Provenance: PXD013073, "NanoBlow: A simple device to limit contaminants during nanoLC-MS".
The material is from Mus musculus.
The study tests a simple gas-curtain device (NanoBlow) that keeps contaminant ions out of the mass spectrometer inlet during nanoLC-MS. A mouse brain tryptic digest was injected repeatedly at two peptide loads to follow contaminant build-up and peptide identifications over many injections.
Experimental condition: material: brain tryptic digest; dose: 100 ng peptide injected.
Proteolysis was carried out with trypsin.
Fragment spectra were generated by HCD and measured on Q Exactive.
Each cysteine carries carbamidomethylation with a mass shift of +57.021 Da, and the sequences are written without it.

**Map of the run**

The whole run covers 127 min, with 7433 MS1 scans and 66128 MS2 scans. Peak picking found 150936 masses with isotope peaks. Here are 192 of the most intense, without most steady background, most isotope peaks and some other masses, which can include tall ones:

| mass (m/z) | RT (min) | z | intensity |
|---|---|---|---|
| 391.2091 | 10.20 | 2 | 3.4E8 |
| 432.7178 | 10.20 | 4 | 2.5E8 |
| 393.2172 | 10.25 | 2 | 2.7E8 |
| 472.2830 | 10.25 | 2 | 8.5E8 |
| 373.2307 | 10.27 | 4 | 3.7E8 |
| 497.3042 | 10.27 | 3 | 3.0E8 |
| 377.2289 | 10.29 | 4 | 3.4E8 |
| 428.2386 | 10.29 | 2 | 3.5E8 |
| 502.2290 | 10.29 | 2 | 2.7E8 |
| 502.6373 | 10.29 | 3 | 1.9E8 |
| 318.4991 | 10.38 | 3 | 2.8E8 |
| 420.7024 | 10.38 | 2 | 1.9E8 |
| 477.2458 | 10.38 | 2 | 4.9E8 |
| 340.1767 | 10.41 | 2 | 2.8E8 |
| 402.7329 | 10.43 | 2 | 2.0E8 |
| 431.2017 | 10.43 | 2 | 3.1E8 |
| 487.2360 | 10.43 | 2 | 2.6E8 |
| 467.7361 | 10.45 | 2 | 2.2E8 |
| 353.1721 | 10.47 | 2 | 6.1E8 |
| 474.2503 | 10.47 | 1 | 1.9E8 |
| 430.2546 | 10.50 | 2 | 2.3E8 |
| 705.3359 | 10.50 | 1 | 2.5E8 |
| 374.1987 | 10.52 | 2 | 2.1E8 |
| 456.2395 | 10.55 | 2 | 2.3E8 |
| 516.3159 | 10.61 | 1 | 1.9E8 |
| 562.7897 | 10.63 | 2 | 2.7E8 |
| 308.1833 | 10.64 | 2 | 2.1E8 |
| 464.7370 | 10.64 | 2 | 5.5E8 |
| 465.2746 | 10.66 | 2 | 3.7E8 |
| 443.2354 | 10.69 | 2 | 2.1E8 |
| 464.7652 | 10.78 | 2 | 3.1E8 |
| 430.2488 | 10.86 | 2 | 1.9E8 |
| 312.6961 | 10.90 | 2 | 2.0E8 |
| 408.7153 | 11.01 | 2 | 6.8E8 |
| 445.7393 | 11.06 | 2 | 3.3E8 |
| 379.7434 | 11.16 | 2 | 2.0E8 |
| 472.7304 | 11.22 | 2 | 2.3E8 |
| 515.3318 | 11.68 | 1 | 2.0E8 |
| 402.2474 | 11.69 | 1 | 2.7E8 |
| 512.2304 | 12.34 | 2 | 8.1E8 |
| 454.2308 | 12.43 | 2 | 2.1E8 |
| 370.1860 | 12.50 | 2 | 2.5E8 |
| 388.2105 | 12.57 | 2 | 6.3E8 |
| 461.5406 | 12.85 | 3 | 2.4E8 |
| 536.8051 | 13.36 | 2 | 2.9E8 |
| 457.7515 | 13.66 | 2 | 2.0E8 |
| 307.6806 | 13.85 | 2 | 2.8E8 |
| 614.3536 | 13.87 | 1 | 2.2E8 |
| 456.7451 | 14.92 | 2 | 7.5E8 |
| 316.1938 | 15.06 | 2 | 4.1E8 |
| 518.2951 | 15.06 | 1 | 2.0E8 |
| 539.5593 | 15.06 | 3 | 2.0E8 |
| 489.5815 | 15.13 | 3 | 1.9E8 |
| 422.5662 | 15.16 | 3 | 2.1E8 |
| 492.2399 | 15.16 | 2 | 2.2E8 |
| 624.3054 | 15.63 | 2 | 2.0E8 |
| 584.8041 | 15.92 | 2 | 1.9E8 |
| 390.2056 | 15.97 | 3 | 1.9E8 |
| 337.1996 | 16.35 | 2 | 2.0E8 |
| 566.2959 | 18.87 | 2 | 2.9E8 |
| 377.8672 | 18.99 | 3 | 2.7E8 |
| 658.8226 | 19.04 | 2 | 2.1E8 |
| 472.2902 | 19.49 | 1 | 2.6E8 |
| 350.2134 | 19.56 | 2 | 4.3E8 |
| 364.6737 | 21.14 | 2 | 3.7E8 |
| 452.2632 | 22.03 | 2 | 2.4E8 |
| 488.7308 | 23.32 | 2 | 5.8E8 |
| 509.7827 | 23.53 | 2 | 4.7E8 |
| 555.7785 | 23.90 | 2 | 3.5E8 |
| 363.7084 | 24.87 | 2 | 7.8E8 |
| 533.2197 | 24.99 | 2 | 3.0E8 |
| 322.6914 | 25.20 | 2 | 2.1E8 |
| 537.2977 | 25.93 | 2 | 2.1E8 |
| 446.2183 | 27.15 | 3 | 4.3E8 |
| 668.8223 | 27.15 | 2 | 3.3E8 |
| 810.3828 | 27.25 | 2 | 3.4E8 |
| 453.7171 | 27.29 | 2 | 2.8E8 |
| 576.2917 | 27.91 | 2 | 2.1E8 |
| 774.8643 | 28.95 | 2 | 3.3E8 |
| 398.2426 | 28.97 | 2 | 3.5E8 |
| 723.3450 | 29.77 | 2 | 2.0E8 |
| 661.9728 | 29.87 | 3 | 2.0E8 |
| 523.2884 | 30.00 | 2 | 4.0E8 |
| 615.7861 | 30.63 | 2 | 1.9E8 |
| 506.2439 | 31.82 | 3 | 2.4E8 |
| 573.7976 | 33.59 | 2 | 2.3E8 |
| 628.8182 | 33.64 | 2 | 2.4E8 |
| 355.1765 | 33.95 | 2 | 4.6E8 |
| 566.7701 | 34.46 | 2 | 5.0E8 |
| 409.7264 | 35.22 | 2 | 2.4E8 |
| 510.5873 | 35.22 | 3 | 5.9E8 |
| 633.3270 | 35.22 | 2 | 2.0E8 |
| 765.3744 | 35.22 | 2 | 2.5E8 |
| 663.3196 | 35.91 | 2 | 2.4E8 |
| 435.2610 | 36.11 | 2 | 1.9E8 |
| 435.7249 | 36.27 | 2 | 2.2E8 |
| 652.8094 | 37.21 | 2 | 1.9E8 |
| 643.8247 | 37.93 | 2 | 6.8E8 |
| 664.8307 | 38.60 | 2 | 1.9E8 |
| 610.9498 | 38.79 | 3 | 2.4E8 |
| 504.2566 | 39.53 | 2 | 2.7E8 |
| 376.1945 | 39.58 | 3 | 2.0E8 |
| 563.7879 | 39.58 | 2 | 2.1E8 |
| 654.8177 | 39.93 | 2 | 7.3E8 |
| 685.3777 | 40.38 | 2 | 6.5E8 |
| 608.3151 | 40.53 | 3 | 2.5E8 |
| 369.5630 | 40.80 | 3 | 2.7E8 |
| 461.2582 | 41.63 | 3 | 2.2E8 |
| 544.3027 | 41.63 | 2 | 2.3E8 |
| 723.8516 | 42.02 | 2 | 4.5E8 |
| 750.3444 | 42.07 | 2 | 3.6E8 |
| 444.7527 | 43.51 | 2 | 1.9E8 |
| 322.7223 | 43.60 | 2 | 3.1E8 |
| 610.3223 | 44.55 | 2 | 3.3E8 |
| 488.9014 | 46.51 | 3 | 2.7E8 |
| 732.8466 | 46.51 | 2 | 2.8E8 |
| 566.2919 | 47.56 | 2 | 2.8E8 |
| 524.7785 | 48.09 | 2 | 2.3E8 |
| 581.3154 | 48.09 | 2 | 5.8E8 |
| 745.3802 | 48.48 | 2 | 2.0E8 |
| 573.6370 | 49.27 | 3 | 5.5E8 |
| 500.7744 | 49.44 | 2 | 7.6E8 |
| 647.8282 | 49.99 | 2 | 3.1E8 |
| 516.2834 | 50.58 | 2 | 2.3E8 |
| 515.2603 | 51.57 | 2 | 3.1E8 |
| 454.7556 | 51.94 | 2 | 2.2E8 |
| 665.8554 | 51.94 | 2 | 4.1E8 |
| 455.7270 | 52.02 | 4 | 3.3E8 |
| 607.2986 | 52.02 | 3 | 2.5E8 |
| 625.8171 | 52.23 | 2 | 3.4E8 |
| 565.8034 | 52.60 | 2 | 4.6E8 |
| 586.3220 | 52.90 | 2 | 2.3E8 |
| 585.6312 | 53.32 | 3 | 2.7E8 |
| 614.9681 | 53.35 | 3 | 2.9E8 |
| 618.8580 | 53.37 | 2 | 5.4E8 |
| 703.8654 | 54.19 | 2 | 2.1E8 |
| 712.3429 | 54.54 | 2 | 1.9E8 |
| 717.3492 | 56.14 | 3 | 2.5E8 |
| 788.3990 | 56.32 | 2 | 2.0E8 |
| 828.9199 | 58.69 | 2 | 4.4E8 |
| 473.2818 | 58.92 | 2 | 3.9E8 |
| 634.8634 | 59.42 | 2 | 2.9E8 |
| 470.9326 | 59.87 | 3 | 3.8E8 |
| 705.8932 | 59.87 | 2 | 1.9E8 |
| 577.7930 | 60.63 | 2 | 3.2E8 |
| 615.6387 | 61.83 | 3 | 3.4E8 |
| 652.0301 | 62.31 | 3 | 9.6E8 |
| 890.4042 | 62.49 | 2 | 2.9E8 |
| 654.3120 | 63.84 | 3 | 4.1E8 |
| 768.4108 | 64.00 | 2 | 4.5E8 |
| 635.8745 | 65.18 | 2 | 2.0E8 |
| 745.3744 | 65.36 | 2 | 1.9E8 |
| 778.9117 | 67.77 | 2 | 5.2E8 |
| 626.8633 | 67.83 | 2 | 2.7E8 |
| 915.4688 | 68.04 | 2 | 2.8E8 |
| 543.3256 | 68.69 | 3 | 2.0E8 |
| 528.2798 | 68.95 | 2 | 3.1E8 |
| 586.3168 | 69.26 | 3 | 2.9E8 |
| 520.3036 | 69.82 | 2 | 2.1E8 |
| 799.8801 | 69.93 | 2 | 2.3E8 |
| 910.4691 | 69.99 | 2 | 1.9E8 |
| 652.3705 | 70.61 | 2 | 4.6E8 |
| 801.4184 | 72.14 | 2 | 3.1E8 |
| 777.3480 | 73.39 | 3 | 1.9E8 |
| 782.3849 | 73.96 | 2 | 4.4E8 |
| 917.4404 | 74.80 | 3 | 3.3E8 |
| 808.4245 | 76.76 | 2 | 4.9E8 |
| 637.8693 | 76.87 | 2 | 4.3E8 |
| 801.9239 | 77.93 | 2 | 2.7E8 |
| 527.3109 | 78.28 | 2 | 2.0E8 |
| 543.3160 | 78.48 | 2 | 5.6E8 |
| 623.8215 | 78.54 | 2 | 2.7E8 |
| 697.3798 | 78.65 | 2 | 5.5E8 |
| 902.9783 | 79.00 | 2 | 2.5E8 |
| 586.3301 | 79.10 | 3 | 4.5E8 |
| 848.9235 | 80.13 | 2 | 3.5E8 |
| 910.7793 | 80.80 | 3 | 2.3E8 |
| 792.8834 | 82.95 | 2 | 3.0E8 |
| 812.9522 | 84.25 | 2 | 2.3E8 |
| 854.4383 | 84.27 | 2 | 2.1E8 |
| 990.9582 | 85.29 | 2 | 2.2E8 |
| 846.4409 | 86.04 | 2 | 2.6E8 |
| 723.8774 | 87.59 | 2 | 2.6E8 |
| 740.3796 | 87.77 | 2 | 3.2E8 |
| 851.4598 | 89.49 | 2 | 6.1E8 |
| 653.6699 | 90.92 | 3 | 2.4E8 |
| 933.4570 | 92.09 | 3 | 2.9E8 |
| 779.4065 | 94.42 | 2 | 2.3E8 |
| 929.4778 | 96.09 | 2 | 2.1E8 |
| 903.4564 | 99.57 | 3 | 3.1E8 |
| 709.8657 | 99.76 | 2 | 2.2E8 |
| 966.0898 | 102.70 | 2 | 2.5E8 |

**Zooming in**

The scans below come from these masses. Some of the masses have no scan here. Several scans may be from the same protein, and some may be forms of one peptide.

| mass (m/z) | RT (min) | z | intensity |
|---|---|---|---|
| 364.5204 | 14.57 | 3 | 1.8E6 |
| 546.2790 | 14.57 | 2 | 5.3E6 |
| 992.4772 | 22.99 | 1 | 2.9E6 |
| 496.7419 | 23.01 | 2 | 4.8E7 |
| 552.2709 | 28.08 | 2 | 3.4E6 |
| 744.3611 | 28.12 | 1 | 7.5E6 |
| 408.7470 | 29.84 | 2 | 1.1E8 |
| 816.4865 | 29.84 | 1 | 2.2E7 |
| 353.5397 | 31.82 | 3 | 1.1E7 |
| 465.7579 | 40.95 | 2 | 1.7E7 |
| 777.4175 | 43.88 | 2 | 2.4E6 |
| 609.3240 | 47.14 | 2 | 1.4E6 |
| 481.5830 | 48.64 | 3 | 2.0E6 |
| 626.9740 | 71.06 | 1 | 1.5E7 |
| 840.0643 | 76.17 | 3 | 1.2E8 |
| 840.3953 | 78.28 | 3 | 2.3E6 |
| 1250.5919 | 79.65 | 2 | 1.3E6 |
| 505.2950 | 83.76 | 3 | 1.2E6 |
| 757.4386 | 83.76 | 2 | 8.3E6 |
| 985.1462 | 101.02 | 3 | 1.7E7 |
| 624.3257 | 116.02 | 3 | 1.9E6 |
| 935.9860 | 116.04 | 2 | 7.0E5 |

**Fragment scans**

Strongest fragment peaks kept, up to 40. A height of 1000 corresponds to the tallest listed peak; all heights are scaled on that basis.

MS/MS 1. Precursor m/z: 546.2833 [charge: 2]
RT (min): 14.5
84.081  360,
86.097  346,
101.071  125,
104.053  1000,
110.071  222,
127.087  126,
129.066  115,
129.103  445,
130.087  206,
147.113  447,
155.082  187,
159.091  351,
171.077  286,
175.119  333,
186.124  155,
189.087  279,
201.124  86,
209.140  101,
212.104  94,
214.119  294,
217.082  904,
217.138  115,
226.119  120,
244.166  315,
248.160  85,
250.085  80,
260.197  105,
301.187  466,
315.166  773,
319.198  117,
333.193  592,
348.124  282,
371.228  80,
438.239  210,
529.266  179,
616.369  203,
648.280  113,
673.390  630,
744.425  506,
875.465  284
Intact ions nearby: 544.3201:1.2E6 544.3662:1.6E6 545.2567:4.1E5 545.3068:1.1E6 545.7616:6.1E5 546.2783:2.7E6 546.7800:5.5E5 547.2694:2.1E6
Explained peaks:
y(1) +K	147.113
y(2) +L	260.197
y(8)	744.425
y(9) +M	875.465
y(9)^2	438.239
b(2) +SE	217.082
b(3) +M	348.124
y(1)-H2O	129.103
y(1)-NH3	130.087
y(4)-NH3	371.228
a(2)	189.087
Imm-K-NH3	84.081
Imm-L/I	86.097
Imm-M	104.053
Best match: SEMTPTGAGLK (probable, 90%)

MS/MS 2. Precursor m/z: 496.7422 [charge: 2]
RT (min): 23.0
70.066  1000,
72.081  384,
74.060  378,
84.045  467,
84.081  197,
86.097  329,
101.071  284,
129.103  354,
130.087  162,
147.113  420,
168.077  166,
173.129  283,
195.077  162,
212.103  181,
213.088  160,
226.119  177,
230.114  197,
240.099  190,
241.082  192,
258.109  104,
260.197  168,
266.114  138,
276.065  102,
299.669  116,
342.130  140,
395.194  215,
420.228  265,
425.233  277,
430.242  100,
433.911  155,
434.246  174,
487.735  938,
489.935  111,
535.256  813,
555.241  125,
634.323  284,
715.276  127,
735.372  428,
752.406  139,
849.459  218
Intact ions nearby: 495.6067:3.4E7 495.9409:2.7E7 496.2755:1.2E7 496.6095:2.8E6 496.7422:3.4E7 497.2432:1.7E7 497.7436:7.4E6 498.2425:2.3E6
Explained peaks:
y(1) +K	147.113
y(2) +L	260.197
y(3) +C	420.228
y(4) +D	535.256
y(5) +V	634.323
y(6) +T	735.372
b(2) +QE	258.109
y(1)-H2O	129.103
y(1)-NH3	130.087
b(2)-H2O	240.099
b(2)-NH3	241.082
b(3)-NH3	342.130
b(5)-H2O	555.241
b(6)-H2O	715.276
a(1)	101.071
a(2)	230.114
parent-H2O^2	487.735
internal DC	276.065
Imm-V	72.081
Imm-T	74.060
Imm-E-H2O	84.045
Imm-K-NH3	84.081
Imm-L/I	86.097
Best match: QETVDCLK (secure, 99%)

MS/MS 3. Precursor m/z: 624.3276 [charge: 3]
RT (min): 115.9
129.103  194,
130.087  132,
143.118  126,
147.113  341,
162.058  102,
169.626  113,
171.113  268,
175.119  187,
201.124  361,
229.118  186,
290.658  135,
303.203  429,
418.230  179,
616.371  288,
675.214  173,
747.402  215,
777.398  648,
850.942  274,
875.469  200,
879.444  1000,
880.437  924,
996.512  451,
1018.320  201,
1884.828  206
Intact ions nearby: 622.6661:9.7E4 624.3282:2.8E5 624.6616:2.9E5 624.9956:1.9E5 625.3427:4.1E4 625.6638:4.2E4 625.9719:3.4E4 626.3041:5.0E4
Explained peaks:
y(1) +K	147.113
y(3) +GV	303.203
y(4) +D	418.230
y(6) +VV	616.371
y(7) +M	747.402
y(8) +Q	875.469
y(14)^2	777.398
y(15)^2 +F	850.942
y(16)^2 +G	879.444
b(2) +LG	171.113
b(9)	996.512
y(1)-H2O	129.103
y(1)-NH3	130.087
a(2)	143.118
internal VE-CO	201.124
internal VE	229.118
Best match: LGFSEVELVQMVVDGVK with a sodium ion in place of a proton (+21.982 Da); the site is not settled (probable, 90%)

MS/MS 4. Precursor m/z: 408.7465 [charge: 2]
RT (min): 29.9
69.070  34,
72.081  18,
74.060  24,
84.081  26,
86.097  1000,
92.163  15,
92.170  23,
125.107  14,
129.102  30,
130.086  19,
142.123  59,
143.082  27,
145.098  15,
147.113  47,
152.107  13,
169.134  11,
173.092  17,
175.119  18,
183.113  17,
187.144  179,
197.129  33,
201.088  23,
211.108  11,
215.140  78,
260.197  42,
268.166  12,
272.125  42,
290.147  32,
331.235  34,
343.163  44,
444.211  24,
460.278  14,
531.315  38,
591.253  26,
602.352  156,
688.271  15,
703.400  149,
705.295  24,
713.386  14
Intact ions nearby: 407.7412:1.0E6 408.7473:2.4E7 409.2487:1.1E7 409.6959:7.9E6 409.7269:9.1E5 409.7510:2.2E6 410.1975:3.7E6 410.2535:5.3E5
Explained peaks:
y(1) +K	147.113
y(2) +L	260.197
y(3) +A	331.235
y(4) +E	460.278
y(5) +A	531.315
y(6) +A	602.352
y(7) +T	703.400
b(2) +IT	215.140
y(1)-H2O	129.102
y(1)-NH3	130.086
b(2)-H2O	197.129
b(3)-H2O	268.166
a(2)	187.144
internal AA	143.082
internal TA-CO	145.098
internal TA	173.092
internal AE	201.088
internal AAE	272.125
internal AAEA	343.163
Imm-T	74.060
Imm-K-NH3	84.081
Imm-L/I	86.097
Best match: ITAAEALK (secure, 99%)

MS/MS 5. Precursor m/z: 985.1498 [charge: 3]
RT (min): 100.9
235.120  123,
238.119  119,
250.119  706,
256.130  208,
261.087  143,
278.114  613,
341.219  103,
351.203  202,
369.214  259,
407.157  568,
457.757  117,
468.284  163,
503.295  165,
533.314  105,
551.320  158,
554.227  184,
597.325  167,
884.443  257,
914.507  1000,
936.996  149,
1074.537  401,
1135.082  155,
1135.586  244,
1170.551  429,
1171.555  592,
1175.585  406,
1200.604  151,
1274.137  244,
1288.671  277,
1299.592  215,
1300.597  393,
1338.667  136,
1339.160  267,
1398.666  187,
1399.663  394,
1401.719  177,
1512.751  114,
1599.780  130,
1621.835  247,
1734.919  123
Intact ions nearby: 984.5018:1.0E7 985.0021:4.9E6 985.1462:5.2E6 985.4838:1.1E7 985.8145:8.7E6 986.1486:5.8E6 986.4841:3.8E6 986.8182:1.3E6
Explained peaks:
y(5)	503.295
y(9)	914.507
y(9)^2	457.757
y(10) +C	1074.537
y(11) +T	1175.585
y(12) +L	1288.671
y(15) +GYI	1621.835
y(16) +L	1734.919
y(20)^2	1135.082
y(21)^2 +M	1200.604
y(22)^2 +F	1274.137
y(23)^2 +E	1338.667
b(2) +NY	278.114
b(3) +E	407.157
b(4) +F	554.227
b(2)-NH3	261.087
a(2)	250.119
internal PH	235.120
y(20)^2 iso1	1135.586
y(23)^2 iso1	1339.160
Best match: NYEFMWNPHLGYILTCPSNLGTGLR (probable, 90%)

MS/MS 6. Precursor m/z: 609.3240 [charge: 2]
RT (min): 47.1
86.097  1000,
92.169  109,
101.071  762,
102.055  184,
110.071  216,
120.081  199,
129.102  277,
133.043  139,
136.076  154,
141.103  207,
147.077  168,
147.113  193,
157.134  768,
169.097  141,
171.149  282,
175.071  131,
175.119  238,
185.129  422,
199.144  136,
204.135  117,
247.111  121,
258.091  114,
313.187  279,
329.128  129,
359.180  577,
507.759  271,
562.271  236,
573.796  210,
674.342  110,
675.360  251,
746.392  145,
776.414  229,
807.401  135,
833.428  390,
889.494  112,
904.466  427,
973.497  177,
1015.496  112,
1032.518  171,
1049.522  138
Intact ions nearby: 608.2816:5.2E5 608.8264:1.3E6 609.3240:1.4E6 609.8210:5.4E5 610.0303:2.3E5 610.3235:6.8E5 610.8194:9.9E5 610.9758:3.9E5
Explained peaks:
y(1) +K	147.113
y(2) +G	204.135
y(7)	675.360
y(8) +T	776.414
y(9) +L	889.494
y(10) +C	1049.522
y(11)^2 +P	573.796
b(2) +AP	169.097
b(3) +C	329.128
y(1)-H2O	129.102
a(2)	141.103
Imm-L/I	86.097
Imm-C(cam)	133.043
Best match: APCLTALDTAGK (probable, 90%)

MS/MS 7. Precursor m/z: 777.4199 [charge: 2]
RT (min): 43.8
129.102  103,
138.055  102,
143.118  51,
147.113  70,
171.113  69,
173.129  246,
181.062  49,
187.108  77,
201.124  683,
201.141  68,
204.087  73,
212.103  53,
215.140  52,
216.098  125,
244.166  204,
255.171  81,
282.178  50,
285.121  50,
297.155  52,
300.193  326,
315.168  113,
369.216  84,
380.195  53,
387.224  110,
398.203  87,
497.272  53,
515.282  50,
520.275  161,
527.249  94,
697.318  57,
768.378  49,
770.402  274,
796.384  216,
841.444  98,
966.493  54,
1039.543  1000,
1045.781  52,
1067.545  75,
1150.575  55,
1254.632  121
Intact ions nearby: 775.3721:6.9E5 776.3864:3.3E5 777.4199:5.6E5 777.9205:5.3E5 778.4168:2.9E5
Explained peaks:
y(1) +K	147.113
y(2) +P	244.166
y(7)	770.402
y(8) +A	841.444
y(10) +PT	1039.543
y(10)^2	520.275
y(12) +SQ	1254.632
b(2) +SL	201.124
b(3) +V	300.193
b(4) +S	387.224
b(5) +Q	515.282
y(1)-H2O	129.102
y(11)-NH3	1150.575
b(3)-H2O	282.178
b(4)-H2O	369.216
b(5)-H2O	497.272
a(2)	173.129
internal VS	187.108
internal PN	212.103
internal SQ	216.098
internal VSQ-H2O	297.155
internal VSQ	315.168
internal QPTA	398.203
internal PNSEV	527.249
Best match: SLVSQPTAPNSEVPK (secure, 99%)

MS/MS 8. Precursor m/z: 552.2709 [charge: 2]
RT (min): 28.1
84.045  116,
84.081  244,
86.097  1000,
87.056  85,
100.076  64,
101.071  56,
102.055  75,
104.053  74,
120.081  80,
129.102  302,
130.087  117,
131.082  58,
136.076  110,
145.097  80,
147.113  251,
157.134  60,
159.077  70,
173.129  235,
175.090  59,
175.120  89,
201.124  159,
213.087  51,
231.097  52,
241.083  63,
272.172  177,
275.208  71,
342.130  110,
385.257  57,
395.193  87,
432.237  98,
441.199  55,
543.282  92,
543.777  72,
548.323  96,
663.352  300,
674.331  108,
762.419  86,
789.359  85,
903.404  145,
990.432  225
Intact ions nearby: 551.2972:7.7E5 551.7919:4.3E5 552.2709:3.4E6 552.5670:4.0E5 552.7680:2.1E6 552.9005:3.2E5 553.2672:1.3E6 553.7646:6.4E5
Explained peaks:
y(1) +K	147.113
y(2) +K	275.208
y(4) +CL	548.323
y(5) +D	663.352
y(6) +V	762.419
y(7)^2 +T	432.237
b(2) +Q(-nh3)E	241.083
b(3) +T	342.130
b(4) +V	441.199
y(1)-H2O	129.102
y(1)-NH3	130.087
a(1)	84.045
a(2)	213.087
internal TV-CO	173.129
internal TV	201.124
internal ET	231.097
Imm-K-NH3	84.081
Imm-L/I	86.097
Imm-E	102.055
Best match: Q(-nh3)ETVDCLKK (favoured, 75%)

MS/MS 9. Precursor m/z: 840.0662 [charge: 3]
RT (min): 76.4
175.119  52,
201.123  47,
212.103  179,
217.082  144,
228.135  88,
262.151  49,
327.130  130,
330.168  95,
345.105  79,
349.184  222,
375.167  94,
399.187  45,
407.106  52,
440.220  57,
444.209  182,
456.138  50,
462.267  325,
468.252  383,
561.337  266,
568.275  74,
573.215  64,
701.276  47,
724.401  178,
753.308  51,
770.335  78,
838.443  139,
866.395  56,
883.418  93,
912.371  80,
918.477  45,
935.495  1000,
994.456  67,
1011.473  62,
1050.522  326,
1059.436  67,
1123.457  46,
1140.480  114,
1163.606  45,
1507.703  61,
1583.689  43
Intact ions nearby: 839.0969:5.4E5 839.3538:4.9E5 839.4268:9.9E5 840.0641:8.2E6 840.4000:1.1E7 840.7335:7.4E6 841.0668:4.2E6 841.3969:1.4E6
Explained peaks:
y(1) +R	175.119
y(2) +S	262.151
y(3) +S	349.184
y(4) +L	462.267
y(5) +V	561.337
y(6) +Y	724.401
y(7) +N	838.443
y(8) +P	935.495
y(8)^2	468.252
y(9) +D	1050.522
y(10) +L	1163.606
y(14)	1507.703
b(2) +TD	217.082
b(3) +L	330.168
b(4) +N	444.209
b(7) +PDN	770.335
b(8) +L	883.418
b(9) +Q	1011.473
b(15)	1583.689
y(8)-NH3	918.477
b(7)-NH3	753.308
b(8)-NH3	866.395
b(9)-NH3	994.456
internal LS	201.123
internal NP	212.103
internal LN	228.135
internal NPD	327.130
internal GGDD	345.105
internal PNY	375.167
internal PDNLQ	568.275
Best match: TDLNPDNLQGGDDLDPNYVLSSR (secure, 99%)

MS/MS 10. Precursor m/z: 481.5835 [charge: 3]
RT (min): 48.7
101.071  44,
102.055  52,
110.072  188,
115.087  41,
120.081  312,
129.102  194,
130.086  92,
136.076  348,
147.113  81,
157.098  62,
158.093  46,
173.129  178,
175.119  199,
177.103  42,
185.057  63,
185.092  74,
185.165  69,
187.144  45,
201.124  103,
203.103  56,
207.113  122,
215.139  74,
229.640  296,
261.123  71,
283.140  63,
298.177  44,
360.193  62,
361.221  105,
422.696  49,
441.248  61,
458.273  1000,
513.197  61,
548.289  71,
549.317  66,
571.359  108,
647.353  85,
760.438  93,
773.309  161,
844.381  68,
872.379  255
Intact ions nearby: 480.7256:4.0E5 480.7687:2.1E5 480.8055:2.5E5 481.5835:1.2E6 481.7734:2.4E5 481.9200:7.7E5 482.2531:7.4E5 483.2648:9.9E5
Explained peaks:
y(1) +R	175.119
y(3) +SV	361.221
y(4) +P	458.273
y(4)^2	229.640
y(5) +L	571.359
b(5)	513.197
b(7) +PY	773.309
b(8) +V	872.379
y(1)-NH3	158.093
y(4)-NH3	441.248
a(8)	844.381
internal PS-CO	157.098
internal PS	185.092
internal PY	261.123
internal N(-nh3)GK	283.140
internal LPS	298.177
internal PYV	360.193
Imm-Y	136.076
Best match: DDN(-nh3)GKPYVLPSVR (favoured, 70%)

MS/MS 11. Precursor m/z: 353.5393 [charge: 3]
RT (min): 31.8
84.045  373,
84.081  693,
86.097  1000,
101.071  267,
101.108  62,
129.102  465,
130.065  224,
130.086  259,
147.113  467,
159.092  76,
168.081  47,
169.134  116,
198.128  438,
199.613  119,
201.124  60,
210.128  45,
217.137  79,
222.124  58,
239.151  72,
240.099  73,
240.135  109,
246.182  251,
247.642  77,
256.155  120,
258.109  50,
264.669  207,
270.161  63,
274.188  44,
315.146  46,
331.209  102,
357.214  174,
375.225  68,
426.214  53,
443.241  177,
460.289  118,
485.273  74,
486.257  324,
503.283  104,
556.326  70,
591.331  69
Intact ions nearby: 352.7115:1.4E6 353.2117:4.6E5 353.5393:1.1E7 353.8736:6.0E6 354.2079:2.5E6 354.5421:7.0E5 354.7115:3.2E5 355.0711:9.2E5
Explained peaks:
y(1) +K	147.113
y(2) +V	246.182
y(3) +E	375.225
y(4) +Q	503.283
b(3) +KQW	443.241
b(3)^2	222.124
b(4) +L	556.326
y(1)-H2O	129.102
y(1)-NH3	130.086
y(3)-H2O	357.214
y(4)-H2O	485.273
y(4)-NH3	486.257
b(2)-H2O	239.151
b(2)-NH3	240.135
b(3)-NH3	426.214
a(1)	101.108
internal QE-H2O	240.099
internal QE	258.109
internal QW	315.146
Imm-E-H2O	84.045
Imm-K-NH3	84.081
Imm-L/I	86.097
Imm-Q	101.071
Imm-W	159.092
Best match: KQWLQEVK (secure, 99%)

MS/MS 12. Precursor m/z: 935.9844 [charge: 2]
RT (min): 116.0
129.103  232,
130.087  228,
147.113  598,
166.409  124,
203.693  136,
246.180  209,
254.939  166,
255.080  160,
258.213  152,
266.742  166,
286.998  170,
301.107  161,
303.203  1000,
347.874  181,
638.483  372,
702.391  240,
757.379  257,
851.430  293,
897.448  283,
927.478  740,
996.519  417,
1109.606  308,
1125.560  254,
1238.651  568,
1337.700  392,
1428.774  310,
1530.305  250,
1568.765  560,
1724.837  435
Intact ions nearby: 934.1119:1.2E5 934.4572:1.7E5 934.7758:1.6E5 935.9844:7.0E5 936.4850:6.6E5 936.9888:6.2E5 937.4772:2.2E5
Explained peaks:
y(1) +K	147.113
y(2) +V	246.180
y(3) +G	303.203
y(8)	897.448
y(9) +V	996.519
y(10) +L	1109.606
y(11) +E	1238.651
y(12) +V	1337.700
b(14)	1568.765
b(16) +GV	1724.837
y(1)-H2O	129.103
y(1)-NH3	130.087
parent-NH3^2	927.478
Best match: LGFSEVELVQMVVDGVK with a sodium ion in place of a proton (+21.982 Da); the site is not settled (probable, 90%)

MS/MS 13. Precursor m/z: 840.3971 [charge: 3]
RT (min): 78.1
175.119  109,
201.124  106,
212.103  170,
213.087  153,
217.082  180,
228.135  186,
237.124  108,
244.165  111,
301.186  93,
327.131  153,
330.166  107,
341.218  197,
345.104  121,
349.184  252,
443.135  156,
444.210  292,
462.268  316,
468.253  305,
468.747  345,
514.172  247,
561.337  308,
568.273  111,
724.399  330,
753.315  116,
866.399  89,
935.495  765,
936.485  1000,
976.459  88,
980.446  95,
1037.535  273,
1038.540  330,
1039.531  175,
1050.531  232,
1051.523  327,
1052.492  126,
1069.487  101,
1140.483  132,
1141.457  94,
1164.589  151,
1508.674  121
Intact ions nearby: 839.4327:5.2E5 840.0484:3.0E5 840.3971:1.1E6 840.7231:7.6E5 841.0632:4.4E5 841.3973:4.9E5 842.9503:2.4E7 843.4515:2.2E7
Explained peaks:
y(1) +R	175.119
y(3) +SS	349.184
y(4) +L	462.268
y(5) +V	561.337
y(6) +Y	724.399
y(8) +PN(deam)	936.485
y(8)^2	468.747
y(10) +LD	1164.589
y(14)	1508.674
b(2) +TD	217.082
b(3) +L	330.166
b(4) +N	444.210
b(7)-NH3	753.315
b(8)-NH3	866.399
internal LS	201.124
internal NP	212.103
internal PD	213.087
internal LN	228.135
internal NPD	327.131
internal GGDD	345.104
internal PDNLQ	568.273
Best match: TDLNPDNLQGGDDLDPN(deam)YVLSSR (outside chance, 35%) / TDLNPDN(deam)LQGGDDLDPNYVLSSR (outside chance, 35%) / TDLNPDNLQGGDDLDPNYVLSSR as its M+1 isotope (outside chance, 15%) / TDLNPDNLQ(deam)GGDDLDPNYVLSSR (outside chance, 5%)

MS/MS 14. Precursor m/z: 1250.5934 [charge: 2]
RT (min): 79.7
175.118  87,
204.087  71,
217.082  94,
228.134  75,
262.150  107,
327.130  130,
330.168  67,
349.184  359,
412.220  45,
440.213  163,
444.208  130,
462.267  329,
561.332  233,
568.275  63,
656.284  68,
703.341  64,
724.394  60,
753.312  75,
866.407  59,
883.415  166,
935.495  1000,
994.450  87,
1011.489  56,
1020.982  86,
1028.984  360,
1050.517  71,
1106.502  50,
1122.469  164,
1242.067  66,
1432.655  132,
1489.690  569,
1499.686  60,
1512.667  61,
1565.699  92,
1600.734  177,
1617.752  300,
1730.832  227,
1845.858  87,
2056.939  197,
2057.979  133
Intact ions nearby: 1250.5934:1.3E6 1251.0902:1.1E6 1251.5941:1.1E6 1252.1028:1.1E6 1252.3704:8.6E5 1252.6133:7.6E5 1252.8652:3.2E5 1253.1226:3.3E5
Explained peaks:
y(1) +R	175.118
y(2) +S	262.150
y(3) +S	349.184
y(4) +L	462.267
y(5) +V	561.332
y(6) +Y	724.394
y(8) +PN	935.495
y(9) +D	1050.517
y(13)	1432.655
y(14) +G	1489.690
y(15) +Q	1617.752
y(16) +L	1730.832
y(19) +PDN	2056.939
y(19)^2	1028.984
b(2) +TD	217.082
b(3) +L	330.168
b(4) +N	444.208
b(6) +PD	656.284
b(8) +NL	883.415
b(9) +Q	1011.489
y(15)-NH3	1600.734
b(7)-NH3	753.312
b(9)-NH3	994.450
parent-NH3^2	1242.067
internal LN	228.134
internal NPD	327.130
internal DLNP	440.213
internal PDNLQ	568.275
Best match: TDLNPDNLQGGD(-h2o)DLDPNYVLSSR (uncertain, 45%) / TDLNPDNLQGGDD(-h2o)LDPNYVLSSR (uncertain, 45%)

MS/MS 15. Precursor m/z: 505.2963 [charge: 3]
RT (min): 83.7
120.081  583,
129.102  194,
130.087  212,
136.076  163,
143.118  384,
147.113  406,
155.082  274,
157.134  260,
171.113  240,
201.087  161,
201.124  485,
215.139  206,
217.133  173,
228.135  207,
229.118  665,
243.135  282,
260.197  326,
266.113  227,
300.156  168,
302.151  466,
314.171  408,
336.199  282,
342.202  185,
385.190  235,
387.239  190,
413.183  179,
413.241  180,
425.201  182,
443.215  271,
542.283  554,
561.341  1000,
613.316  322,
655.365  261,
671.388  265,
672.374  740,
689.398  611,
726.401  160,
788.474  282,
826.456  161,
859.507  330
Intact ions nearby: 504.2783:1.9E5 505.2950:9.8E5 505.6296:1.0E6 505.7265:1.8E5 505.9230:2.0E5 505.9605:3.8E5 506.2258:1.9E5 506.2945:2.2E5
Explained peaks:
y(1) +K	147.113
y(2) +I	260.197
y(5) +GPF	561.341
y(6) +Q	689.398
y(7) +V	788.474
y(8) +A	859.507
b(2) +VE	229.118
b(3) +I	342.202
b(5) +EA	542.283
b(6) +I	655.365
b(7) +A	726.401
y(1)-H2O	129.102
y(1)-NH3	130.087
y(6)-NH3	672.374
a(2)	201.124
internal AV-CO	143.118
internal GP	155.082
internal AV	171.113
internal EA	201.087
internal EI-CO	215.139
internal VQ	228.135
internal EI	243.135
internal GPF	302.151
internal IEA	314.171
internal EIEA	443.215
Imm-F	120.081
Best match: VEIEAIAVQGPFIK (secure, 99%)

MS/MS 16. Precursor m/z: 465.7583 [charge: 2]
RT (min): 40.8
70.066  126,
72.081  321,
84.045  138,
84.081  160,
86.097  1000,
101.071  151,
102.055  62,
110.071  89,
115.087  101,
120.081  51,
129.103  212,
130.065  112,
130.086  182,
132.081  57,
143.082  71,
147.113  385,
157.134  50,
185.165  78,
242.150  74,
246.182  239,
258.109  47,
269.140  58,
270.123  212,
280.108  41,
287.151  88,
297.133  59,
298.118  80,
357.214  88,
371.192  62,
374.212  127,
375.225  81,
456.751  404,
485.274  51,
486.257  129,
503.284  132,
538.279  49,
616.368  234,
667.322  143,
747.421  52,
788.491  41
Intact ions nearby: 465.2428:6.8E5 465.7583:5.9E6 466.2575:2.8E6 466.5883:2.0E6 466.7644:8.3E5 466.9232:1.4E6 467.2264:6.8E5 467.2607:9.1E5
Against scan 11, the neutral mass is about 128.09 Da lighter. Recurring here: that scan's y(1), y(2), y(3) and y(4).
Explained peaks:
y(1) +K	147.113
y(2) +V	246.182
y(3) +E	375.225
y(4) +Q	503.284
y(5) +L	616.368
y(1)-H2O	129.103
y(1)-NH3	130.086
y(3)-H2O	357.214
y(4)-H2O	485.274
y(4)-NH3	486.257
b(2)-H2O	297.133
b(2)-NH3	298.118
b(4)-H2O	538.279
b(5)-H2O	667.322
a(1)	101.071
a(2)	287.151
parent-H2O^2	456.751
internal LQ	242.150
internal QE	258.109
internal LQE	371.192
Imm-V	72.081
Imm-E-H2O	84.045
Imm-K-NH3	84.081
Imm-L/I	86.097
Imm-E	102.055
Best match: QWLQEVK (secure, 99%)

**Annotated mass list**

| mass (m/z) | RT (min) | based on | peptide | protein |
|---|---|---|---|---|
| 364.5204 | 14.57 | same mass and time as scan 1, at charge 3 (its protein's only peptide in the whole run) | SEMTPTGAGLK | Agt (rests on one peptide) |
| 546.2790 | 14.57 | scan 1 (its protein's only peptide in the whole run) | SEMTPTGAGLK | Agt (rests on one peptide) |
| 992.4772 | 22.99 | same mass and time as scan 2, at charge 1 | QETVDCLK | Camk2a (or a close relative) |
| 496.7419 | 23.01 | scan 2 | QETVDCLK | Camk2a (or a close relative) |
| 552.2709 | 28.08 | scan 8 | Q(-nh3)ETVDCLKK (uncertain) | Camk2a (or a close relative), if the peptide is right |
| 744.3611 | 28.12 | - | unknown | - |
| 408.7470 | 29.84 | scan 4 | ITAAEALK | Camk2a |
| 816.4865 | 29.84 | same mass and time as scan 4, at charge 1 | ITAAEALK | Camk2a |
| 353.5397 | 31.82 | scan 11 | KQWLQEVK | Got2 |
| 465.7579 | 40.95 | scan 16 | QWLQEVK | Got2 |
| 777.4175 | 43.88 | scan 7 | SLVSQPTAPNSEVPK | Farp1 |
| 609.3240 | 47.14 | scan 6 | APCLTALDTAGK | Dip2a |
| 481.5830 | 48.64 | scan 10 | DDN(-nh3)GKPYVLPSVR (uncertain) | Got2, if the peptide is right |
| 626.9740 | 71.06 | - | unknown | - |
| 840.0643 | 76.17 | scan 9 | TDLNPDNLQGGDDLDPNYVLSSR | Ckb |
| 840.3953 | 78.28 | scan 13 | TDLNPDNLQGGDDLDPN(deam)YVLSSR (modification uncertain) | Ckb |
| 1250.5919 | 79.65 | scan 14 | TDLNPDNLQGGD(-h2o)DLDPNYVLSSR (site uncertain) | Ckb |
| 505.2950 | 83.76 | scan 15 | VEIEAIAVQGPFIK | Rida |
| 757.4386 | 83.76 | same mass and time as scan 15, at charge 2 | VEIEAIAVQGPFIK | Rida |
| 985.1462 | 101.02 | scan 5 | NYEFMWNPHLGYILTCPSNLGTGLR | Ckb |
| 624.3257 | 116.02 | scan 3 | LGFSEVELVQMVVDGVK + a sodium ion in place of a proton (+21.982 Da) (site open) | Ckb |
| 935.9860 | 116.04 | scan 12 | LGFSEVELVQMVVDGVK, carrying a sodium ion in place of a proton (+21.982 Da) at an undetermined site | Ckb |

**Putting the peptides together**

- Scans 2 and 4: 2 peptides of Calcium/calmodulin-dependent protein kinase type II subunit alpha (Camk2a, P11798). These scans cover residues 260-267 and 284-291 of its 478 residues. 1 of the peptides could also come from a close relative. Scan 8 may belong here too.
- Scans 3, 5, 9, 12, 13 and 14: 3 peptides of Creatine kinase B-type (Ckb, Q04447). These scans cover residues 108-130, 268-292 and 342-358 of its 381 residues.
- Scans 11 and 16: 2 peptides of Aspartate aminotransferase, mitochondrial (Got2, P05202). These scans cover residues 338-345 of its 430 residues. Scan 10 may belong here too.